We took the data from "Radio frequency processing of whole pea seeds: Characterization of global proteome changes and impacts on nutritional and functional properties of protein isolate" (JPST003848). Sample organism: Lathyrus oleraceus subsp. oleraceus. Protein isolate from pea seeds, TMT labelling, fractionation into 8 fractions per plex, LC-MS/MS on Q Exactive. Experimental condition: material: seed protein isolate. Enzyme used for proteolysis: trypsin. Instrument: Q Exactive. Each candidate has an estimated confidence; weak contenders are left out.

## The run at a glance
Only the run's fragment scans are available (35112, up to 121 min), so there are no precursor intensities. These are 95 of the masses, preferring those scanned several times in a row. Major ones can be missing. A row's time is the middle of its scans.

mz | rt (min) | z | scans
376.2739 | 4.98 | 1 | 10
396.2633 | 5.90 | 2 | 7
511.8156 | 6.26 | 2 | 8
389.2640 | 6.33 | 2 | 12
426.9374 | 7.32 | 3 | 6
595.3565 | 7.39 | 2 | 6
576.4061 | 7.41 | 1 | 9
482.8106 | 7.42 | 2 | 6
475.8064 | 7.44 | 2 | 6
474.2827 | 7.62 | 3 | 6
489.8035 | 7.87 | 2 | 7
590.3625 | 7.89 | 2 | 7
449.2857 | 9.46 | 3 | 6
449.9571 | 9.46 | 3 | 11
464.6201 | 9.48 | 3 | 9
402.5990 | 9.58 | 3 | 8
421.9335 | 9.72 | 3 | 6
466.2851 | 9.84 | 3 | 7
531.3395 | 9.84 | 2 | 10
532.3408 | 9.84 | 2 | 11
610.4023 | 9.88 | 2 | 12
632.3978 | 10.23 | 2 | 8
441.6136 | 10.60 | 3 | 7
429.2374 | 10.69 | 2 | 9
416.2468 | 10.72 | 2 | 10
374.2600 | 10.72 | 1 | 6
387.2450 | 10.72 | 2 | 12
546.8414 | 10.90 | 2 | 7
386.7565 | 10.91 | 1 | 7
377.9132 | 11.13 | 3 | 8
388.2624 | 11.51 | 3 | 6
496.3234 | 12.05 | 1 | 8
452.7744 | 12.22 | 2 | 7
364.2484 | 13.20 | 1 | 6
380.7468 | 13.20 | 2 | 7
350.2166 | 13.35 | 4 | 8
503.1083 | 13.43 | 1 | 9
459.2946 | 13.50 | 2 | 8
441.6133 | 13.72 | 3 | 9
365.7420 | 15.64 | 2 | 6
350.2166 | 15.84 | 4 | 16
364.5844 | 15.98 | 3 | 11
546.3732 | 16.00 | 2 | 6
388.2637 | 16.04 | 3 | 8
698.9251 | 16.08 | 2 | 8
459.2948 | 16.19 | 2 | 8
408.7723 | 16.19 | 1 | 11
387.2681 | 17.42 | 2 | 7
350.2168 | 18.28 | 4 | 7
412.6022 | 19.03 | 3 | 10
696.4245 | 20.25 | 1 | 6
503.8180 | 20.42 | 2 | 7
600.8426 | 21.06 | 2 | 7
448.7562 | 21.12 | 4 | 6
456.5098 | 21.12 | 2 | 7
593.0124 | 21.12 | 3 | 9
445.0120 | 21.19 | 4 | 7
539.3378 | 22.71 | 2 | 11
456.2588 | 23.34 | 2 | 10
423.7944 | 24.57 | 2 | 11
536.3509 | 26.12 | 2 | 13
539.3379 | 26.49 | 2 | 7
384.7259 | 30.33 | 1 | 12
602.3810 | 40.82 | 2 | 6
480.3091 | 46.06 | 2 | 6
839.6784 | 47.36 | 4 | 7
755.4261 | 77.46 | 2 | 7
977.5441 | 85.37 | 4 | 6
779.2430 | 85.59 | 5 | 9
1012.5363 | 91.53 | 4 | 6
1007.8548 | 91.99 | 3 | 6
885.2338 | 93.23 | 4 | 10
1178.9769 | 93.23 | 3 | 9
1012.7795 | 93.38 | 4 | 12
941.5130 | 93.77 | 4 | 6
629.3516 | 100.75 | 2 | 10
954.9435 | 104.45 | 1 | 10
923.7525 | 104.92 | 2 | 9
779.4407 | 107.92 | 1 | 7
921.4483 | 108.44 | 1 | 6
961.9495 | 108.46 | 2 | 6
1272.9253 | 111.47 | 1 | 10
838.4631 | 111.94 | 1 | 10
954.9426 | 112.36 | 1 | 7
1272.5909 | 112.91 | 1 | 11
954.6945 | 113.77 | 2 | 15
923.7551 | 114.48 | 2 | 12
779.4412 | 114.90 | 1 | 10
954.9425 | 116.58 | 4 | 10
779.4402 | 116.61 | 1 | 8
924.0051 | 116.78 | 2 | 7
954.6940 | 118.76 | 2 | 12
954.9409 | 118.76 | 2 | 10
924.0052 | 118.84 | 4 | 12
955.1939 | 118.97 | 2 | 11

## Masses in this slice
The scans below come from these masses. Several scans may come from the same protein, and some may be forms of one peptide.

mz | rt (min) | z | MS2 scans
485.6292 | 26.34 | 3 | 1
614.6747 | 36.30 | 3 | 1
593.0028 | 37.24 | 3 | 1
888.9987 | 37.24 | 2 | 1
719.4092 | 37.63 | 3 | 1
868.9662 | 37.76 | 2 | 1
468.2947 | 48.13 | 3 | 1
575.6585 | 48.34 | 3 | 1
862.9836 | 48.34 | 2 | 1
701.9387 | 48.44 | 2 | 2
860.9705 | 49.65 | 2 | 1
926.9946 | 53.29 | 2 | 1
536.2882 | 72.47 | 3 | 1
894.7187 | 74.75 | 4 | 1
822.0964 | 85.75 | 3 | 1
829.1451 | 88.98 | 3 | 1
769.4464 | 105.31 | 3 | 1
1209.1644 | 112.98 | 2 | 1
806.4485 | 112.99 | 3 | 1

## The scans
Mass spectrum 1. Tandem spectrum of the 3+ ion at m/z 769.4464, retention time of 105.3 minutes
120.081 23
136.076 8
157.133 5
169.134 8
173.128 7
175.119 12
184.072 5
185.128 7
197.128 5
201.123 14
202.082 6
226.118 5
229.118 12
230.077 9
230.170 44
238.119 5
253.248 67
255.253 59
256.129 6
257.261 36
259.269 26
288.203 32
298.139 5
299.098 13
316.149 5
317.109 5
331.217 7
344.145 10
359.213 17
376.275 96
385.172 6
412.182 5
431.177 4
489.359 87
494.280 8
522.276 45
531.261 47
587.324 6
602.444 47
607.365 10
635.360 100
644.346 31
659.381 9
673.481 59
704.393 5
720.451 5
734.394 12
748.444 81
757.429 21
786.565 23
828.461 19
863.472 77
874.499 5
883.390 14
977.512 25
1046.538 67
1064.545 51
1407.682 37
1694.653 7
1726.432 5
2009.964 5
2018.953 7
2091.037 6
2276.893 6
Best candidate: [TMT6plex]-EYLIDNSLDDLIAILK[TMT6plex]
Probability correct: 99%
From: W2 domain-containing protein (KIW84_033421, A0A9D4XVS8)
Peak identities:
136.08 → Imm-Y
157.13 → int IA-CO
173.13 → int SL-CO
184.07 → int NS-H2O
185.13 → int IA
201.12 → int SL
202.08 → int NS
229.12 → int ID
230.08 → int DN
230.17 → whole tag
298.14 → int SLD-H2O
299.10 → int DNS-H2O
316.15 → int SLD
317.11 → int DNS
331.22 → a_1
344.15 → int LDD
359.21 → b_1
376.28 → y_1
431.18 → int SLDD
489.36 → y_2
494.28 → a_2
522.28 → b_2
602.44 → y_3
607.37 → a_3
635.36 → b_3
673.48 → y_4
720.45 → a_4
748.44 → b_4
786.57 → y_5
863.47 → b_5
977.51 → b_6
1046.54 → b_7-H2O
1064.55 → b_7
1407.68 → b_10

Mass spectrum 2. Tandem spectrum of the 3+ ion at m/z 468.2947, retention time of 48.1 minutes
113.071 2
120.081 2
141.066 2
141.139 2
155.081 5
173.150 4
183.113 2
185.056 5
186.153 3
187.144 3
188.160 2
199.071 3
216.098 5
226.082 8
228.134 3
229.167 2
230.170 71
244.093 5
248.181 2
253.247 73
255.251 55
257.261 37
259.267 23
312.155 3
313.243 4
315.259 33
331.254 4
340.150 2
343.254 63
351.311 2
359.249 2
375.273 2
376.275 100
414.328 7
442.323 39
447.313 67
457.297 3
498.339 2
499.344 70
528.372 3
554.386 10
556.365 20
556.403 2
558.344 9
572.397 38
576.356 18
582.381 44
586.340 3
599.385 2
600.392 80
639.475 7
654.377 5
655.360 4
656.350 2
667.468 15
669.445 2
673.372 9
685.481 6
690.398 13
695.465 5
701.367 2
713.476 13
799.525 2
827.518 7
Best candidate: [TMT6plex]-IVGTLNEAK[TMT6plex]
Probability correct: 99%
From: Triose-phosphate isomerase (KIW84_057850, A0A9D5ANH2)
Peak identities:
216.10 → int NE-CO
226.08 → int NE-H2O
228.13 → int LN
230.17 → whole tag
244.09 → int NE
315.26 → a_1
343.25 → b_1
359.25 → y_1-NH3
376.28 → y_1
414.33 → a_2
442.32 → b_2
447.31 → y_2
499.34 → b_3
558.34 → y_3-H2O
572.40 → a_4
576.36 → y_3
582.38 → b_4-H2O
600.39 → b_4
673.37 → y_4-NH3
685.48 → a_5
690.40 → y_4
695.47 → b_5-H2O
713.48 → b_5
799.53 → a_6
827.52 → b_6

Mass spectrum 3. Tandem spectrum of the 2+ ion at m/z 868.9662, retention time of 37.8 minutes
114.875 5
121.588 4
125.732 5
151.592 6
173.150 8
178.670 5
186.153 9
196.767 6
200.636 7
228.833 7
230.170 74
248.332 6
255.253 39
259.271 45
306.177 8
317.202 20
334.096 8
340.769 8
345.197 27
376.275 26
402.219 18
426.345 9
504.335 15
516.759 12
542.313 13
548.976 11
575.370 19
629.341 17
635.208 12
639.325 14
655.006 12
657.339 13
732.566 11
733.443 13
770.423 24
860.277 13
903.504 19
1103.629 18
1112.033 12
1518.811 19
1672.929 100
Best candidate: [TMT6plex]-DGPASLM[Oxidation]SSAAQK[TMT6plex]
Probability correct: 99%
From: SMP domain-containing protein (KIW84_056654, A0A9D4WYV9)
Peak identities:
230.17 → whole tag
317.20 → a_1
345.20 → b_1
376.28 → y_1
402.22 → b_2
504.34 → y_2
575.37 → y_3
629.34 → a_5
639.33 → b_5-H2O
657.34 → b_5
733.44 → y_5
770.42 → b_6
903.50 → y_7-CH4SO
1103.63 → y_9-CH4SO

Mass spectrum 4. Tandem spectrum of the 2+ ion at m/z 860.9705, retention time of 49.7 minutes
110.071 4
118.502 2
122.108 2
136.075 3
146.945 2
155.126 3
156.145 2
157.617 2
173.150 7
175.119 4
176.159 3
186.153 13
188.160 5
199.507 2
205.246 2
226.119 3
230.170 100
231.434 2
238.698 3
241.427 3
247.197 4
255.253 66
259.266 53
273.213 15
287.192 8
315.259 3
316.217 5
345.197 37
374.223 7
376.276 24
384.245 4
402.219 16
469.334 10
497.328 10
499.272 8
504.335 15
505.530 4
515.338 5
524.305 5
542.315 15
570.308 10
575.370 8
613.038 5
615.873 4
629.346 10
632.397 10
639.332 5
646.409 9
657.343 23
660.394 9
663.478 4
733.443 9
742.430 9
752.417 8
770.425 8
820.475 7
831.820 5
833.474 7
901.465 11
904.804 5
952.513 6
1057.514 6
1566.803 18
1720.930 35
Against scan 3, the neutral mass is about 15.99 Da lighter. The peaks in common include scan 3's b_1, b_2, b_5, b_6, y_1, y_2, y_3 and y_5.
Best candidate: [TMT6plex]-DGPASLMSSAAQK[TMT6plex]
Probability correct: 99%
From: SMP domain-containing protein (KIW84_056654, A0A9D4WYV9)
Peak identities:
226.12 → int GPA
230.17 → whole tag
345.20 → b_1
374.22 → a_2
376.28 → y_1
402.22 → b_2
499.27 → b_3
504.34 → y_2
542.32 → a_4
570.31 → b_4
575.37 → y_3
629.35 → a_5
639.33 → b_5-H2O
646.41 → y_4
657.34 → b_5
733.44 → y_5
742.43 → a_6
752.42 → b_6-H2O
770.43 → b_6
820.48 → y_6
901.47 → b_7
1057.51 → b_9-H2O
1720.93 → parent

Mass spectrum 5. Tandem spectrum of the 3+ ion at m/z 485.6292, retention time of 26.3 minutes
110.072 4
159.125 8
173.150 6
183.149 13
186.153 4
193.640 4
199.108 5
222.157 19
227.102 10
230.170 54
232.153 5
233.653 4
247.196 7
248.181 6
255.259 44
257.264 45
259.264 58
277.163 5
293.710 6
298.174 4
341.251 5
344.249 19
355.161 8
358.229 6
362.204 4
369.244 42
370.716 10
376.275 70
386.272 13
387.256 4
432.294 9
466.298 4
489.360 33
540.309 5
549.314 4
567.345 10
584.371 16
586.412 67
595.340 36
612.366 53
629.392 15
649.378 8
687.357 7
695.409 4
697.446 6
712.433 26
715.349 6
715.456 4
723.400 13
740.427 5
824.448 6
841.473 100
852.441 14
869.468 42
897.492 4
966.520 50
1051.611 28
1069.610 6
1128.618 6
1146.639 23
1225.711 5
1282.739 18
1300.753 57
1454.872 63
Best candidate: [TMT6plex]-RPEQEPIK[TMT6plex]
Probability correct: 99%
From: SMP domain-containing protein (KIW84_056654, A0A9D4WYV9)
Peak identities:
193.64 → b_1(2+)
199.11 → int PE-CO
227.10 → int PE
230.17 → whole tag
233.65 → b_2-NH3(2+)
293.71 → y_3(2+)
298.17 → b_3-NH3(2+)
355.16 → int PEQ
358.23 → y_4(2+)
362.20 → b_4-NH3(2+)
370.72 → b_4(2+)
376.28 → y_1
386.27 → b_1
466.30 → b_2-NH3
489.36 → y_2
540.31 → b_7(2+)
584.37 → a_3
586.41 → y_3
595.34 → b_3-NH3
612.37 → b_3
697.45 → y_4-H2O
712.43 → a_4
715.46 → y_4
723.40 → b_4-NH3
740.43 → b_4
841.47 → a_5
852.44 → b_5-NH3
869.47 → b_5
966.52 → b_6
1069.61 → y_7
1454.87 → parent

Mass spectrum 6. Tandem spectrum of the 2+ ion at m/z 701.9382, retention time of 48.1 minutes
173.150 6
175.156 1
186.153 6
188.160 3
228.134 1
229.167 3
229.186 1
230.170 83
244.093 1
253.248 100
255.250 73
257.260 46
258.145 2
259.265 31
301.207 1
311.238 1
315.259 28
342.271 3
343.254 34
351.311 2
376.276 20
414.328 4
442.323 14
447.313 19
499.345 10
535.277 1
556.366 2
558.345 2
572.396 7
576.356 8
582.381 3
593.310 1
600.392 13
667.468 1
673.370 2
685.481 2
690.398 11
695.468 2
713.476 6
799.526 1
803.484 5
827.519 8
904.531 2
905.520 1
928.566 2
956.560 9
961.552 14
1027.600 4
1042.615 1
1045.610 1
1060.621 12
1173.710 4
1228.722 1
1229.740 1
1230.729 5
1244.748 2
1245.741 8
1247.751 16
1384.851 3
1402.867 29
The same neutral mass as scan 2, at another charge and at about the same time. Recurring here: that scan's b_3, b_4, b_5, b_6, y_1, y_2, y_3 and y_4.
Best candidate: [TMT6plex]-IVGTLNEAK[TMT6plex]
Probability correct: 99%
From: Triose-phosphate isomerase (KIW84_057850, A0A9D5ANH2)
Peak identities:
230.17 → whole tag
258.15 → int VGT
315.26 → a_1
343.25 → b_1
376.28 → y_1
414.33 → a_2
442.32 → b_2
447.31 → y_2
499.35 → b_3
558.35 → y_3-H2O
572.40 → a_4
576.36 → y_3
582.38 → b_4-H2O
600.39 → b_4
673.37 → y_4-NH3
685.48 → a_5
690.40 → y_4
695.47 → b_5-H2O
713.48 → b_5
799.53 → a_6
803.48 → y_5
827.52 → b_6
904.53 → y_6
928.57 → a_7
956.56 → b_7
961.55 → y_7
1027.60 → b_8
1042.62 → y_8-H2O
1060.62 → y_8
1402.87 → parent

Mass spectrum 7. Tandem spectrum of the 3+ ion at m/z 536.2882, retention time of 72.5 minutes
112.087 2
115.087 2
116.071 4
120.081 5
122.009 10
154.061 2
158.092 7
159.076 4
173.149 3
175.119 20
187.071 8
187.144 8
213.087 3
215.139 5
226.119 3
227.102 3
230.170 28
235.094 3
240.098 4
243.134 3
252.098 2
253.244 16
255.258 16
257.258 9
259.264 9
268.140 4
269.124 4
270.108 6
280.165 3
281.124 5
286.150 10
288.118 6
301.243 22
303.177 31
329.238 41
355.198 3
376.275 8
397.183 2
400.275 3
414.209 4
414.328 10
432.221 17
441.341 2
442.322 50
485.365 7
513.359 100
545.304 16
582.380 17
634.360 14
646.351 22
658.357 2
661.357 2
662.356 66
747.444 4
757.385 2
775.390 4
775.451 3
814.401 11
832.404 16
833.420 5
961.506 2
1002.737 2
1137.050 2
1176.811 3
Best candidate: [+229.1629]-VIAC[+45.9877]IGETLEQR
Probability correct: 90%
From: Triose-phosphate isomerase (KIW84_057850, A0A9D5ANH2)
Peak identities:
112.09 → Imm-R-NH3
158.09 → y_1-NH3
159.08 → int GE-CO
175.12 → y_1
187.07 → int GE
187.14 → int TL-CO
215.14 → int TL
230.17 → whole tag
243.13 → int LE
270.11 → int GET-H2O
286.15 → y_2-NH3
288.12 → int GET
301.24 → a_1
303.18 → y_2
329.24 → b_1
414.21 → y_3-H2O
414.33 → a_2
432.22 → y_3
442.32 → b_2
485.37 → a_3
513.36 → b_3
545.30 → y_4
634.36 → a_4
646.35 → y_5
662.36 → b_4
757.39 → y_6-H2O
775.39 → y_6
814.40 → y_7-H2O
961.51 → b_7

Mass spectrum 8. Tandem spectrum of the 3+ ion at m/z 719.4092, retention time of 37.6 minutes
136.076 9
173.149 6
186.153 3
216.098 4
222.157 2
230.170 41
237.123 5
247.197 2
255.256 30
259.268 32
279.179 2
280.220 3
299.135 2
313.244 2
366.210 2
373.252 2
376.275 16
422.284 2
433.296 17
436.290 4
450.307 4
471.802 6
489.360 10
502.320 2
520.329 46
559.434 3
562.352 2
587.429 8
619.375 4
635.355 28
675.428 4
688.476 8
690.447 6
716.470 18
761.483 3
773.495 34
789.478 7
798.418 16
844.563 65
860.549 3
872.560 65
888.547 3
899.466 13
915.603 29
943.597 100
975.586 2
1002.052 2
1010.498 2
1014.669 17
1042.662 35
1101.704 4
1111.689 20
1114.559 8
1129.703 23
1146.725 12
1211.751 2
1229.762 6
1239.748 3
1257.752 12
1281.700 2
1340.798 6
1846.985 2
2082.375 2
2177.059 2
Best candidate: [TMT6plex]-K[TMT6plex]EGVAVSQTYDSGK[TMT6plex]
Probability correct: 99%
From: SMP domain-containing protein (KIW84_056654, A0A9D4WYV9)
Peak identities:
136.08 → Imm-Y
216.10 → int SQ
230.17 → whole tag
376.28 → y_1
433.30 → y_2
502.32 → y_3-H2O
520.33 → y_3
559.43 → a_1
587.43 → b_1
635.36 → y_4
688.48 → a_2
716.47 → b_2
773.50 → b_3
798.42 → y_5
844.56 → a_4
872.56 → b_4
899.47 → y_6
915.60 → a_5
943.60 → b_5
1010.50 → y_7-NH3
1014.67 → a_6
1042.66 → b_6
1101.70 → a_7
1111.69 → b_7-H2O
1114.56 → y_8
1129.70 → b_7
1229.76 → a_8
1239.75 → b_8-H2O
1257.75 → b_8
1340.80 → b_9-H2O

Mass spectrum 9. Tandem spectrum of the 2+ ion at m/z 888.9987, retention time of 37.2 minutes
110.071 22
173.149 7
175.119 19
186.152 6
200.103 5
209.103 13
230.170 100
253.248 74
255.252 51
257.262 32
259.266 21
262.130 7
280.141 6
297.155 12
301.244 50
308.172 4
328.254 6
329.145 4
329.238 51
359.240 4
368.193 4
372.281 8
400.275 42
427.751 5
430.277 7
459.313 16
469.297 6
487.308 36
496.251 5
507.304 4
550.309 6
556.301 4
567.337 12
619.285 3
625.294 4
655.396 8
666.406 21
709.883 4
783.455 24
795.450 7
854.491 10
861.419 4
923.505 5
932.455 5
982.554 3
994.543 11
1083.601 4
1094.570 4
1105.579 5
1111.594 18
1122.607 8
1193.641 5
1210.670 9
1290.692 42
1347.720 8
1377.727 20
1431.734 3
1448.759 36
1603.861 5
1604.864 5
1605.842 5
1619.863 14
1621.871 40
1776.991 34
Best candidate: [TMT6plex]-VASPAQAQEVHAALR
Probability correct: 99%
From: Triose-phosphate isomerase (KIW84_057850, A0A9D5ANH2)
Peak identities:
110.07 → Imm-H
175.12 → y_1
200.10 → int AQ
209.10 → int HA
230.17 → whole tag
280.14 → int HAA
297.16 → int PAQ
301.24 → a_1
308.17 → int VHA
329.15 → int AQE
329.24 → b_1
359.24 → y_3
368.19 → int PAQA
372.28 → a_2
400.28 → b_2
430.28 → y_4
459.31 → a_3
469.30 → b_3-H2O
487.31 → b_3
496.25 → int PAQAQ
550.31 → y_5-NH3
567.34 → y_5
625.29 → int PAQAQE
655.40 → b_5
666.41 → y_6
709.88 → b_12(2+)
783.46 → b_6
795.45 → y_7
854.49 → b_7
923.51 → y_8
982.55 → b_8
994.54 → y_9
1083.60 → a_9
1094.57 → b_9-NH3
1105.58 → y_10-NH3
1111.59 → b_9
1122.61 → y_10
1193.64 → y_11
1210.67 → b_10
1290.69 → y_12
1347.72 → b_11
1377.73 → y_13
1431.73 → y_14-NH3
1448.76 → y_14
1776.99 → parent

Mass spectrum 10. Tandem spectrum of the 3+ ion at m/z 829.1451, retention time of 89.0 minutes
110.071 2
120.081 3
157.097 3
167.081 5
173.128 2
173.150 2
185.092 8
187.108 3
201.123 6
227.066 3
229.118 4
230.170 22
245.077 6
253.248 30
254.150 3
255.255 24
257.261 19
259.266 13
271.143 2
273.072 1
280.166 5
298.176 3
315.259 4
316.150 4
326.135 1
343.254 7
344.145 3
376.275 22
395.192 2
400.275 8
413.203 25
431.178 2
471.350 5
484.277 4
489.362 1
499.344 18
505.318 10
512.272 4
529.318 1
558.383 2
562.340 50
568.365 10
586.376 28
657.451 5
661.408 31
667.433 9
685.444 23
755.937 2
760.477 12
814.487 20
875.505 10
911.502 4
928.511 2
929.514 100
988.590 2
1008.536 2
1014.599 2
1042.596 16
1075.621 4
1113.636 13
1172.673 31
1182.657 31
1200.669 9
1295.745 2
Best candidate: [TMT6plex]-IGVSVEDLASLPSLDVVGEK[TMT6plex]
Probability correct: 99%
From: Hikeshi-like domain-containing protein (KIW84_021460, A0A9D4YAH4)
Peak identities:
157.10 → int GV
167.08 → int PS-H2O
173.13 → int SL-CO
185.09 → int PS
187.11 → int VS
201.12 → int SL
227.07 → int ED-H2O
229.12 → int VE
230.17 → whole tag
245.08 → int ED
280.17 → int SLP-H2O
298.18 → int SLP
315.26 → a_1
316.15 → int SVE
326.14 → int VED-H2O
343.25 → b_1
344.15 → int VED
376.28 → y_1
400.28 → b_2
413.20 → int PSLD
431.18 → int SVED
471.35 → a_3
499.34 → b_3
505.32 → y_2
512.27 → int PSLDV
558.38 → a_4
562.34 → y_3
568.37 → b_4-H2O
586.38 → b_4
657.45 → a_5
661.41 → y_4
667.43 → b_5-H2O
685.44 → b_5
760.48 → y_5
814.49 → b_6
875.51 → y_6
911.50 → b_7-H2O
929.51 → b_7
988.59 → y_7
1014.60 → a_8
1042.60 → b_8
1075.62 → y_8
1113.64 → b_9
1172.67 → y_9
1182.66 → b_10-H2O
1200.67 → b_10
1295.75 → b_11-H2O

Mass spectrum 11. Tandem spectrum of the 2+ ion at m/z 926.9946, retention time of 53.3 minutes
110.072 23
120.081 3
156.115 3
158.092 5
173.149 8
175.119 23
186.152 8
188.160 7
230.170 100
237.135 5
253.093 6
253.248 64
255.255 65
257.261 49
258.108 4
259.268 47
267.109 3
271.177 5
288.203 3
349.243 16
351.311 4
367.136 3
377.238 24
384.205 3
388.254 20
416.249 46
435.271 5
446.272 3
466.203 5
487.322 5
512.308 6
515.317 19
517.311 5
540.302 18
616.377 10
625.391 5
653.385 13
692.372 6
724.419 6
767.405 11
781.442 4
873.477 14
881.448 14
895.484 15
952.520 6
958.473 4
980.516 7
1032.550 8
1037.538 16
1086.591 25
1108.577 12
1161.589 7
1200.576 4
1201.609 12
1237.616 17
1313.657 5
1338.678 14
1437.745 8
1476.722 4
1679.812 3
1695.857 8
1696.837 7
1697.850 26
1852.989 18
Best candidate: [TMT6plex]-WVHDNVGAEVAASLR
Probability correct: 99%
From: Triose-phosphate isomerase (KIW84_057850, A0A9D5ANH2)
Peak identities:
110.07 → Imm-H
158.09 → y_1-NH3
175.12 → y_1
230.17 → whole tag
258.11 → int GAE
271.18 → y_2-NH3
288.20 → y_2
367.14 → int HDN
388.25 → a_1
416.25 → b_1
446.27 → y_4
466.20 → int VHDN
487.32 → a_2
515.32 → b_2
517.31 → y_5
616.38 → y_6
767.41 → b_4
873.48 → y_9
881.45 → b_5
952.52 → a_6
980.52 → b_6
1037.54 → b_7
1086.59 → y_11
1108.58 → b_8
1201.61 → y_12
1237.62 → b_9
1338.68 → y_13
1437.75 → y_14
1852.99 → parent

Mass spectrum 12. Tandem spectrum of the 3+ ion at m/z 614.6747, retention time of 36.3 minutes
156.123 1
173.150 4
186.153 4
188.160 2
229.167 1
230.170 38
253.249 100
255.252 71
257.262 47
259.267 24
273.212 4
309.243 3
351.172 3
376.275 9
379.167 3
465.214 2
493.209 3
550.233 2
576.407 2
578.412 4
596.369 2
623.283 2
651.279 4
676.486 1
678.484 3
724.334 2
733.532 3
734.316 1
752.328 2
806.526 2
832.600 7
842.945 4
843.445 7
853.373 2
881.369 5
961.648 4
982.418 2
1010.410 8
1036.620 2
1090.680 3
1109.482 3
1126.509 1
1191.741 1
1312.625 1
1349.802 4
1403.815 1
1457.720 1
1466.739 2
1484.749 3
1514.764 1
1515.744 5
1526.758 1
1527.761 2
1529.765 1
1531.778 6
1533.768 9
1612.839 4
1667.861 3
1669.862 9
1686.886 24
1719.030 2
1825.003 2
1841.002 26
Best candidate: [+229.1629]-C[+45.9877]NGTTEEVK[+229.1629]K[+229.1629]
Probability correct: 90%
From: Triose-phosphate isomerase (KIW84_057850, A0A9D5ANH2)
Peak identities:
230.17 → whole tag
351.17 → a_1
376.28 → y_1
379.17 → b_1
465.21 → a_2
493.21 → b_2
550.23 → b_3
596.37 → y_6(2+)
623.28 → a_4
651.28 → b_4
724.33 → a_5
733.53 → y_2
734.32 → b_5-H2O
752.33 → b_5
832.60 → y_3
853.37 → a_6
881.37 → b_6
961.65 → y_4
982.42 → a_7
1010.41 → b_7
1090.68 → y_5
1109.48 → b_8
1191.74 → y_6
1349.80 → y_8
1466.74 → b_9

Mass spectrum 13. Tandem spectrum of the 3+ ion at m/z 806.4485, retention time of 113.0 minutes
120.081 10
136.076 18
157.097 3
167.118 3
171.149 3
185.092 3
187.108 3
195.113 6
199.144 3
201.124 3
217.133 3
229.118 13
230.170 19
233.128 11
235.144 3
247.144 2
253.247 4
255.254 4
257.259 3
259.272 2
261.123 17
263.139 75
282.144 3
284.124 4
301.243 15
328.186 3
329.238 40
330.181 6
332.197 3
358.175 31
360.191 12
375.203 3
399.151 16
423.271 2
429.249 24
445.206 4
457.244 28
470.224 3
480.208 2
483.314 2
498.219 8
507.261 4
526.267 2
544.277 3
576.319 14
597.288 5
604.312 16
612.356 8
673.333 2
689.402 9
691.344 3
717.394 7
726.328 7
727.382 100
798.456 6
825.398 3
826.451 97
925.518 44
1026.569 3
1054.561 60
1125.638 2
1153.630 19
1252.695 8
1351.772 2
Best candidate: [TMT6plex]-VPGEDVVEVVVSPPYVFLPF
Probability correct: 99%
From: Triose-phosphate isomerase (KIW84_057850, A0A9D5ANH2)
Peak identities:
120.08 → Imm-F
136.08 → Imm-Y
157.10 → int SP-CO
167.12 → int PP-CO
171.15 → int VV-CO
185.09 → int SP
187.11 → int VS
195.11 → int PP
199.14 → int VV
201.12 → int VE-CO
229.12 → int VE
230.17 → whole tag
233.13 → int PY-CO
247.14 → int VF
261.12 → int PY
263.14 → y_2
282.14 → int SPP
284.12 → int PGE
301.24 → a_1
328.19 → int VVE
329.24 → b_1
358.18 → int PPY
360.19 → int PYV
399.15 → int PGED
445.21 → int SPPY
457.24 → int PPYV
483.31 → b_3
498.22 → int PGEDV
507.26 → int PYVF
597.29 → int PGEDVV
604.31 → int PPYVF
612.36 → b_4
717.39 → int PPYVFL
727.38 → b_5
798.46 → a_6
826.45 → b_6
925.52 → b_7
1026.57 → a_8
1054.56 → b_8
1125.64 → a_9
1153.63 → b_9
1252.70 → b_10
1351.77 → b_11

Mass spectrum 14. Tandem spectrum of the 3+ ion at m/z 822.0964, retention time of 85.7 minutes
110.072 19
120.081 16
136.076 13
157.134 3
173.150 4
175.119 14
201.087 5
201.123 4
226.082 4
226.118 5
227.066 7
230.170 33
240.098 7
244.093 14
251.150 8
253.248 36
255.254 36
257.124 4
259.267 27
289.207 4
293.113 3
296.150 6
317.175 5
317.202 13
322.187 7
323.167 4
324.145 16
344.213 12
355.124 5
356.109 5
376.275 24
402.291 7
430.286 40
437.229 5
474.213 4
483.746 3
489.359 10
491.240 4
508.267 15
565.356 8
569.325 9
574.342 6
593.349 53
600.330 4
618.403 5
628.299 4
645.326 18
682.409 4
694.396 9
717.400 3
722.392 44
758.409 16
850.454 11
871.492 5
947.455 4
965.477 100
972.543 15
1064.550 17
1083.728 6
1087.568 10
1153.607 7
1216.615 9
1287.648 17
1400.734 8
Best candidate: [TMT6plex]-SLYEQDVLAEDTILHWFR
Probability correct: 99%
From: W2 domain-containing protein (KIW84_033421, A0A9D4XVS8)
Peak identities:
110.07 → Imm-H
120.08 → Imm-F
136.08 → Imm-Y
175.12 → y_1
201.09 → int AE
230.17 → whole tag
244.09 → int QD
251.15 → int LH
289.21 → a_1
293.11 → int YE
296.15 → int HW-CO
317.20 → b_1
322.19 → y_2
323.17 → y_4(2+)
324.15 → int HW
402.29 → a_2
430.29 → b_2
437.23 → int LHW
491.24 → y_3-NH3
508.27 → y_3
565.36 → a_3
593.35 → b_3
628.30 → y_4-NH3
645.33 → y_4
694.40 → a_4
722.39 → b_4
758.41 → y_5
850.45 → b_5
871.49 → y_6
965.48 → b_6
972.54 → y_7
1064.55 → b_7
1087.57 → y_8
1216.62 → y_9
1287.65 → y_10
1400.73 → y_11

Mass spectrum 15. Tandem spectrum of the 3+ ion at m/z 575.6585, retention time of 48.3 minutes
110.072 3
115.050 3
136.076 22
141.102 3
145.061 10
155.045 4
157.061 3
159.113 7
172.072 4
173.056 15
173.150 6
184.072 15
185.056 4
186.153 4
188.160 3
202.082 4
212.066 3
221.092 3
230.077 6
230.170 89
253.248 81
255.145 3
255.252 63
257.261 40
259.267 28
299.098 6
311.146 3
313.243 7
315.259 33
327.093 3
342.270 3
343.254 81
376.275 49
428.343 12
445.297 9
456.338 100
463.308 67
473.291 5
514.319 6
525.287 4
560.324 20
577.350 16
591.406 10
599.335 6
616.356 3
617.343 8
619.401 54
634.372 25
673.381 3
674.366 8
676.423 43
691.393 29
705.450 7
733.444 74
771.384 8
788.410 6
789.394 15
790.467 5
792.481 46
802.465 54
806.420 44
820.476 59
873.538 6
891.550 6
Best candidate: [TMT6plex]-IIYGGSVN[Deamidated]GGNSK[TMT6plex]
Probability correct: 99%
From: Triose-phosphate isomerase (KIW84_057850, A0A9D5ANH2)
Peak identities:
115.05 → int GG
136.08 → Imm-Y
145.06 → int GS
172.07 → int GN
173.06 → int N[Deamidated]G
184.07 → int NS-H2O
202.08 → int NS
221.09 → int YG
230.08 → int N[Deamidated]GG
230.17 → whole tag
315.26 → a_1
343.25 → b_1
376.28 → y_1
428.34 → a_2
445.30 → y_2-H2O
456.34 → b_2
463.31 → y_2
560.32 → y_3-NH3
577.35 → y_3
591.41 → a_3
616.36 → y_4-H2O
617.34 → y_4-NH3
619.40 → b_3
634.37 → y_4
673.38 → y_5-H2O
674.37 → y_5-NH3
676.42 → b_4
691.39 → y_5
705.45 → a_5
733.44 → b_5
788.41 → y_6-H2O
789.39 → y_6-NH3
792.48 → a_6
802.47 → b_6-H2O
806.42 → y_6
820.48 → b_6

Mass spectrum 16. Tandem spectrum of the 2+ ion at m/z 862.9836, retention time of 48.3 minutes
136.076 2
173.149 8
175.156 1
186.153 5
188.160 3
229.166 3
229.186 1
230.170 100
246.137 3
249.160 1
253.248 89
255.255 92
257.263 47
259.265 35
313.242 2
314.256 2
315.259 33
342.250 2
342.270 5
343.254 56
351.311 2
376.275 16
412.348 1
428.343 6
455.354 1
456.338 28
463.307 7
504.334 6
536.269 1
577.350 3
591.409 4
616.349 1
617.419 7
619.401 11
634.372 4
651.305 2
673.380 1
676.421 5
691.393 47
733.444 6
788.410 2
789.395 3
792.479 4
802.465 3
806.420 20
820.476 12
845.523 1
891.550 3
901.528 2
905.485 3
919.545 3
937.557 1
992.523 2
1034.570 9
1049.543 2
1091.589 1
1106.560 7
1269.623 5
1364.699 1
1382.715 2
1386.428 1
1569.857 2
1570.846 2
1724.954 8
Same neutral mass as scan 15, in a different charge state and at about the same time. The peaks in common include scan 15's b_5, b_6, y_1, y_2, y_3, y_4, y_5 and y_6.
Best candidate: [TMT6plex]-IIYGGSVN[Deamidated]GGNSK[TMT6plex]
Probability correct: 99%
From: Triose-phosphate isomerase (KIW84_057850, A0A9D5ANH2)
Peak identities:
136.08 → Imm-Y
230.17 → whole tag
315.26 → a_1
343.25 → b_1
376.28 → y_1
428.34 → a_2
456.34 → b_2
463.31 → y_2
577.35 → y_3
591.41 → a_3
619.40 → b_3
634.37 → y_4
673.38 → y_5-H2O
676.42 → b_4
691.39 → y_5
733.44 → b_5
788.41 → y_6-H2O
789.40 → y_6-NH3
792.48 → a_6
802.47 → b_6-H2O
806.42 → y_6
820.48 → b_6
891.55 → a_7
901.53 → b_7-H2O
905.49 → y_7
919.55 → b_7
992.52 → y_8
1034.57 → b_8
1049.54 → y_9
1091.59 → b_9
1106.56 → y_10
1269.62 → y_11
1364.70 → y_12-H2O
1382.72 → y_12
1724.95 → parent

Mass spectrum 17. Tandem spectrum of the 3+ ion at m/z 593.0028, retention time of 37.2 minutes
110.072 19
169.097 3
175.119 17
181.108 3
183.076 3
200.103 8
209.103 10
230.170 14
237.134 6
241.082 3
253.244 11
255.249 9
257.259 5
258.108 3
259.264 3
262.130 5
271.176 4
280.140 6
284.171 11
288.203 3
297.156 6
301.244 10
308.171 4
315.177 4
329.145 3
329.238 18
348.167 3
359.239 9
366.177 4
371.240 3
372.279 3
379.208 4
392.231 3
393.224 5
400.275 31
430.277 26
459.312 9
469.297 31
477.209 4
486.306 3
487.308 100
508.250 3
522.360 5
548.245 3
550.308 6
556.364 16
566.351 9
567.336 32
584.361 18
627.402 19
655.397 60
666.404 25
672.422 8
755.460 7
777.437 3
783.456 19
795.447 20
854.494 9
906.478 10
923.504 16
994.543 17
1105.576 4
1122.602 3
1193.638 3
The same neutral mass as scan 9, at another charge and at about the same time. The peaks in common include that scan's y_4, y_5, y_6, y_7, y_8, y_9, y_10 and y_11.
Best candidate: [TMT6plex]-VASPAQAQEVHAALR
Probability correct: 99%
From: Triose-phosphate isomerase (KIW84_057850, A0A9D5ANH2)
Peak identities:
110.07 → Imm-H
169.10 → int PA
175.12 → y_1
181.11 → int HA-CO
200.10 → int AQ
209.10 → int HA
230.17 → whole tag
237.13 → int VH
258.11 → int QE
271.18 → y_2-NH3
280.14 → int HAA
284.17 → y_5(2+)
288.20 → y_2
297.16 → int PAQ
301.24 → a_1
308.17 → int VHA
329.15 → int AQE
329.24 → b_1
348.17 → int EVH-H2O
359.24 → y_3
366.18 → int EVH
372.28 → a_2
379.21 → int VHAA
393.22 → int HAAL
400.28 → b_2
430.28 → y_4
459.31 → a_3
469.30 → b_3-H2O
487.31 → b_3
550.31 → y_5-NH3
556.36 → a_4
566.35 → b_4-H2O
567.34 → y_5
584.36 → b_4
627.40 → a_5
655.40 → b_5
666.40 → y_6
755.46 → a_6
777.44 → y_7-H2O
783.46 → b_6
795.45 → y_7
854.49 → b_7
906.48 → y_8-NH3
923.50 → y_8
994.54 → y_9
1105.58 → y_10-NH3
1122.60 → y_10
1193.64 → y_11

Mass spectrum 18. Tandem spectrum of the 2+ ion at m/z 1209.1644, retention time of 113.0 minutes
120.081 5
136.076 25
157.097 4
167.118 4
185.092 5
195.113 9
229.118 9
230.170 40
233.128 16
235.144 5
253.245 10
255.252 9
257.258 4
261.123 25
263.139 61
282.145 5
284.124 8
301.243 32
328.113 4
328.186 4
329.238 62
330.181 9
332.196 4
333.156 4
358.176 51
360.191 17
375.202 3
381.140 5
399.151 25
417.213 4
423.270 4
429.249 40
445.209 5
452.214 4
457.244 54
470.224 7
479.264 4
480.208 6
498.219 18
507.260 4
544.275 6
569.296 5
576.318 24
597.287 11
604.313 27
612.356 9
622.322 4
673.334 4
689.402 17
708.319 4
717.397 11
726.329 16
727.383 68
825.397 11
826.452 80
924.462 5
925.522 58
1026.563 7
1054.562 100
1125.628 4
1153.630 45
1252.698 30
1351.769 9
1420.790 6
Same neutral mass as scan 13, in a different charge state and at about the same time. Shared peaks include scan 13's b_5, b_6, b_7, b_8, b_9, b_10, b_11 and y_2.
Best candidate: [TMT6plex]-VPGEDVVEVVVSPPYVFLPF
Probability correct: 99%
From: Triose-phosphate isomerase (KIW84_057850, A0A9D5ANH2)
Peak identities:
120.08 → Imm-F
136.08 → Imm-Y
157.10 → int SP-CO
167.12 → int PP-CO
185.09 → int SP
195.11 → int PP
229.12 → int VE
230.17 → whole tag
233.13 → int PY-CO
261.12 → int PY
263.14 → y_2
282.15 → int SPP
284.12 → int PGE
301.24 → a_1
328.19 → int VVE
329.24 → b_1
358.18 → int PPY
360.19 → int PYV
399.15 → int PGED
445.21 → int SPPY
457.24 → int PPYV
498.22 → int PGEDV
507.26 → int PYVF
597.29 → int PGEDVV
604.31 → int PPYVF
612.36 → b_4
717.40 → int PPYVFL
727.38 → b_5
826.45 → b_6
925.52 → b_7
1026.56 → a_8
1054.56 → b_8
1153.63 → b_9
1252.70 → b_10
1351.77 → b_11
1420.79 → b_12-H2O

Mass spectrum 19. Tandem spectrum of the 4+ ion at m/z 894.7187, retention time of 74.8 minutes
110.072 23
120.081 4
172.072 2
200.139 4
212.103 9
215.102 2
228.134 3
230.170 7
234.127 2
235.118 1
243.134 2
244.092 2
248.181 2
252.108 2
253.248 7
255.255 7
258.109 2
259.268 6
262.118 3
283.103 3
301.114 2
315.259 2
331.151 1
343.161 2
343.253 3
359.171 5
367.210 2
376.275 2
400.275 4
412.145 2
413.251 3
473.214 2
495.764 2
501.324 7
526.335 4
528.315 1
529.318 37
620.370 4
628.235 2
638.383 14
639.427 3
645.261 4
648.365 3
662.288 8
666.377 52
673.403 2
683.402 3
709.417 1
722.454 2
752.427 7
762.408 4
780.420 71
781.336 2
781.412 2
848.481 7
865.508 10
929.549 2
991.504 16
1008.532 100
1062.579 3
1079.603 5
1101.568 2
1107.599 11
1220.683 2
Best candidate: no reliable match

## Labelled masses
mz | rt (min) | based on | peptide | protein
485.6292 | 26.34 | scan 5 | [TMT6plex]-RPEQEPIK[TMT6plex] | SMP domain-containing protein (A0A9D4WYV9)
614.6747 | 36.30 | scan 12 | [+229.1629]-C[+45.9877]NGTTEEVK[+229.1629]K[+229.1629] | Triose-phosphate isomerase (A0A9D5ANH2)
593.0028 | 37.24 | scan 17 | [TMT6plex]-VASPAQAQEVHAALR | Triose-phosphate isomerase (A0A9D5ANH2)
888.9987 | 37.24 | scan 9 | [TMT6plex]-VASPAQAQEVHAALR | Triose-phosphate isomerase (A0A9D5ANH2)
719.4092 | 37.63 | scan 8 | [TMT6plex]-K[TMT6plex]EGVAVSQTYDSGK[TMT6plex] | SMP domain-containing protein (A0A9D4WYV9)
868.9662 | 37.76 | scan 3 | [TMT6plex]-DGPASLM[Oxidation]SSAAQK[TMT6plex] | SMP domain-containing protein (A0A9D4WYV9)
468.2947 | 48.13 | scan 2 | [TMT6plex]-IVGTLNEAK[TMT6plex] | Triose-phosphate isomerase (A0A9D5ANH2)
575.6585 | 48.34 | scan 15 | [TMT6plex]-IIYGGSVN[Deamidated]GGNSK[TMT6plex] | Triose-phosphate isomerase (A0A9D5ANH2)
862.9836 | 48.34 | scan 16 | [TMT6plex]-IIYGGSVN[Deamidated]GGNSK[TMT6plex] | Triose-phosphate isomerase (A0A9D5ANH2)
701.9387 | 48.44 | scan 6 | [TMT6plex]-IVGTLNEAK[TMT6plex] | Triose-phosphate isomerase (A0A9D5ANH2)
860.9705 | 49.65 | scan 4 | [TMT6plex]-DGPASLMSSAAQK[TMT6plex] | SMP domain-containing protein (A0A9D4WYV9)
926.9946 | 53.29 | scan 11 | [TMT6plex]-WVHDNVGAEVAASLR | Triose-phosphate isomerase (A0A9D5ANH2)
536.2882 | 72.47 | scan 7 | [+229.1629]-VIAC[+45.9877]IGETLEQR | Triose-phosphate isomerase (A0A9D5ANH2)
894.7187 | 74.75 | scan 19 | no label | -
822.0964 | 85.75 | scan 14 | [TMT6plex]-SLYEQDVLAEDTILHWFR | W2 domain-containing protein (A0A9D4XVS8)
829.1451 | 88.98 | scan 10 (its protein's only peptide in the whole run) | [TMT6plex]-IGVSVEDLASLPSLDVVGEK[TMT6plex] | Hikeshi-like domain-containing protein (A0A9D4YAH4) (rests on one peptide)
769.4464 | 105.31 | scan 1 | [TMT6plex]-EYLIDNSLDDLIAILK[TMT6plex] | W2 domain-containing protein (A0A9D4XVS8)
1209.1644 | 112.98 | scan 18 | [TMT6plex]-VPGEDVVEVVVSPPYVFLPF | Triose-phosphate isomerase (A0A9D5ANH2)
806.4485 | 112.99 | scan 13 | [TMT6plex]-VPGEDVVEVVVSPPYVFLPF | Triose-phosphate isomerase (A0A9D5ANH2)

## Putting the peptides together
- Scans 1 and 14: 2 peptides of W2 domain-containing protein (KIW84_033421, A0A9D4XVS8). These scans cover residues 191-206 and 365-382 of its 411 residues.
- Scans 2, 6, 7, 9, 11, 12, 13, 15, 16, 17 and 18: 7 peptides of Triose-phosphate isomerase (KIW84_057850, A0A9D5ANH2). These scans cover residues 13-51, 124-135, 176-190 and 192-219 of its 252 residues.
- Scans 3, 4, 5 and 8: 3 peptides of SMP domain-containing protein (KIW84_056654, A0A9D4WYV9). These scans cover residues 8-15, 53-65 and 83-96 of its 125 residues.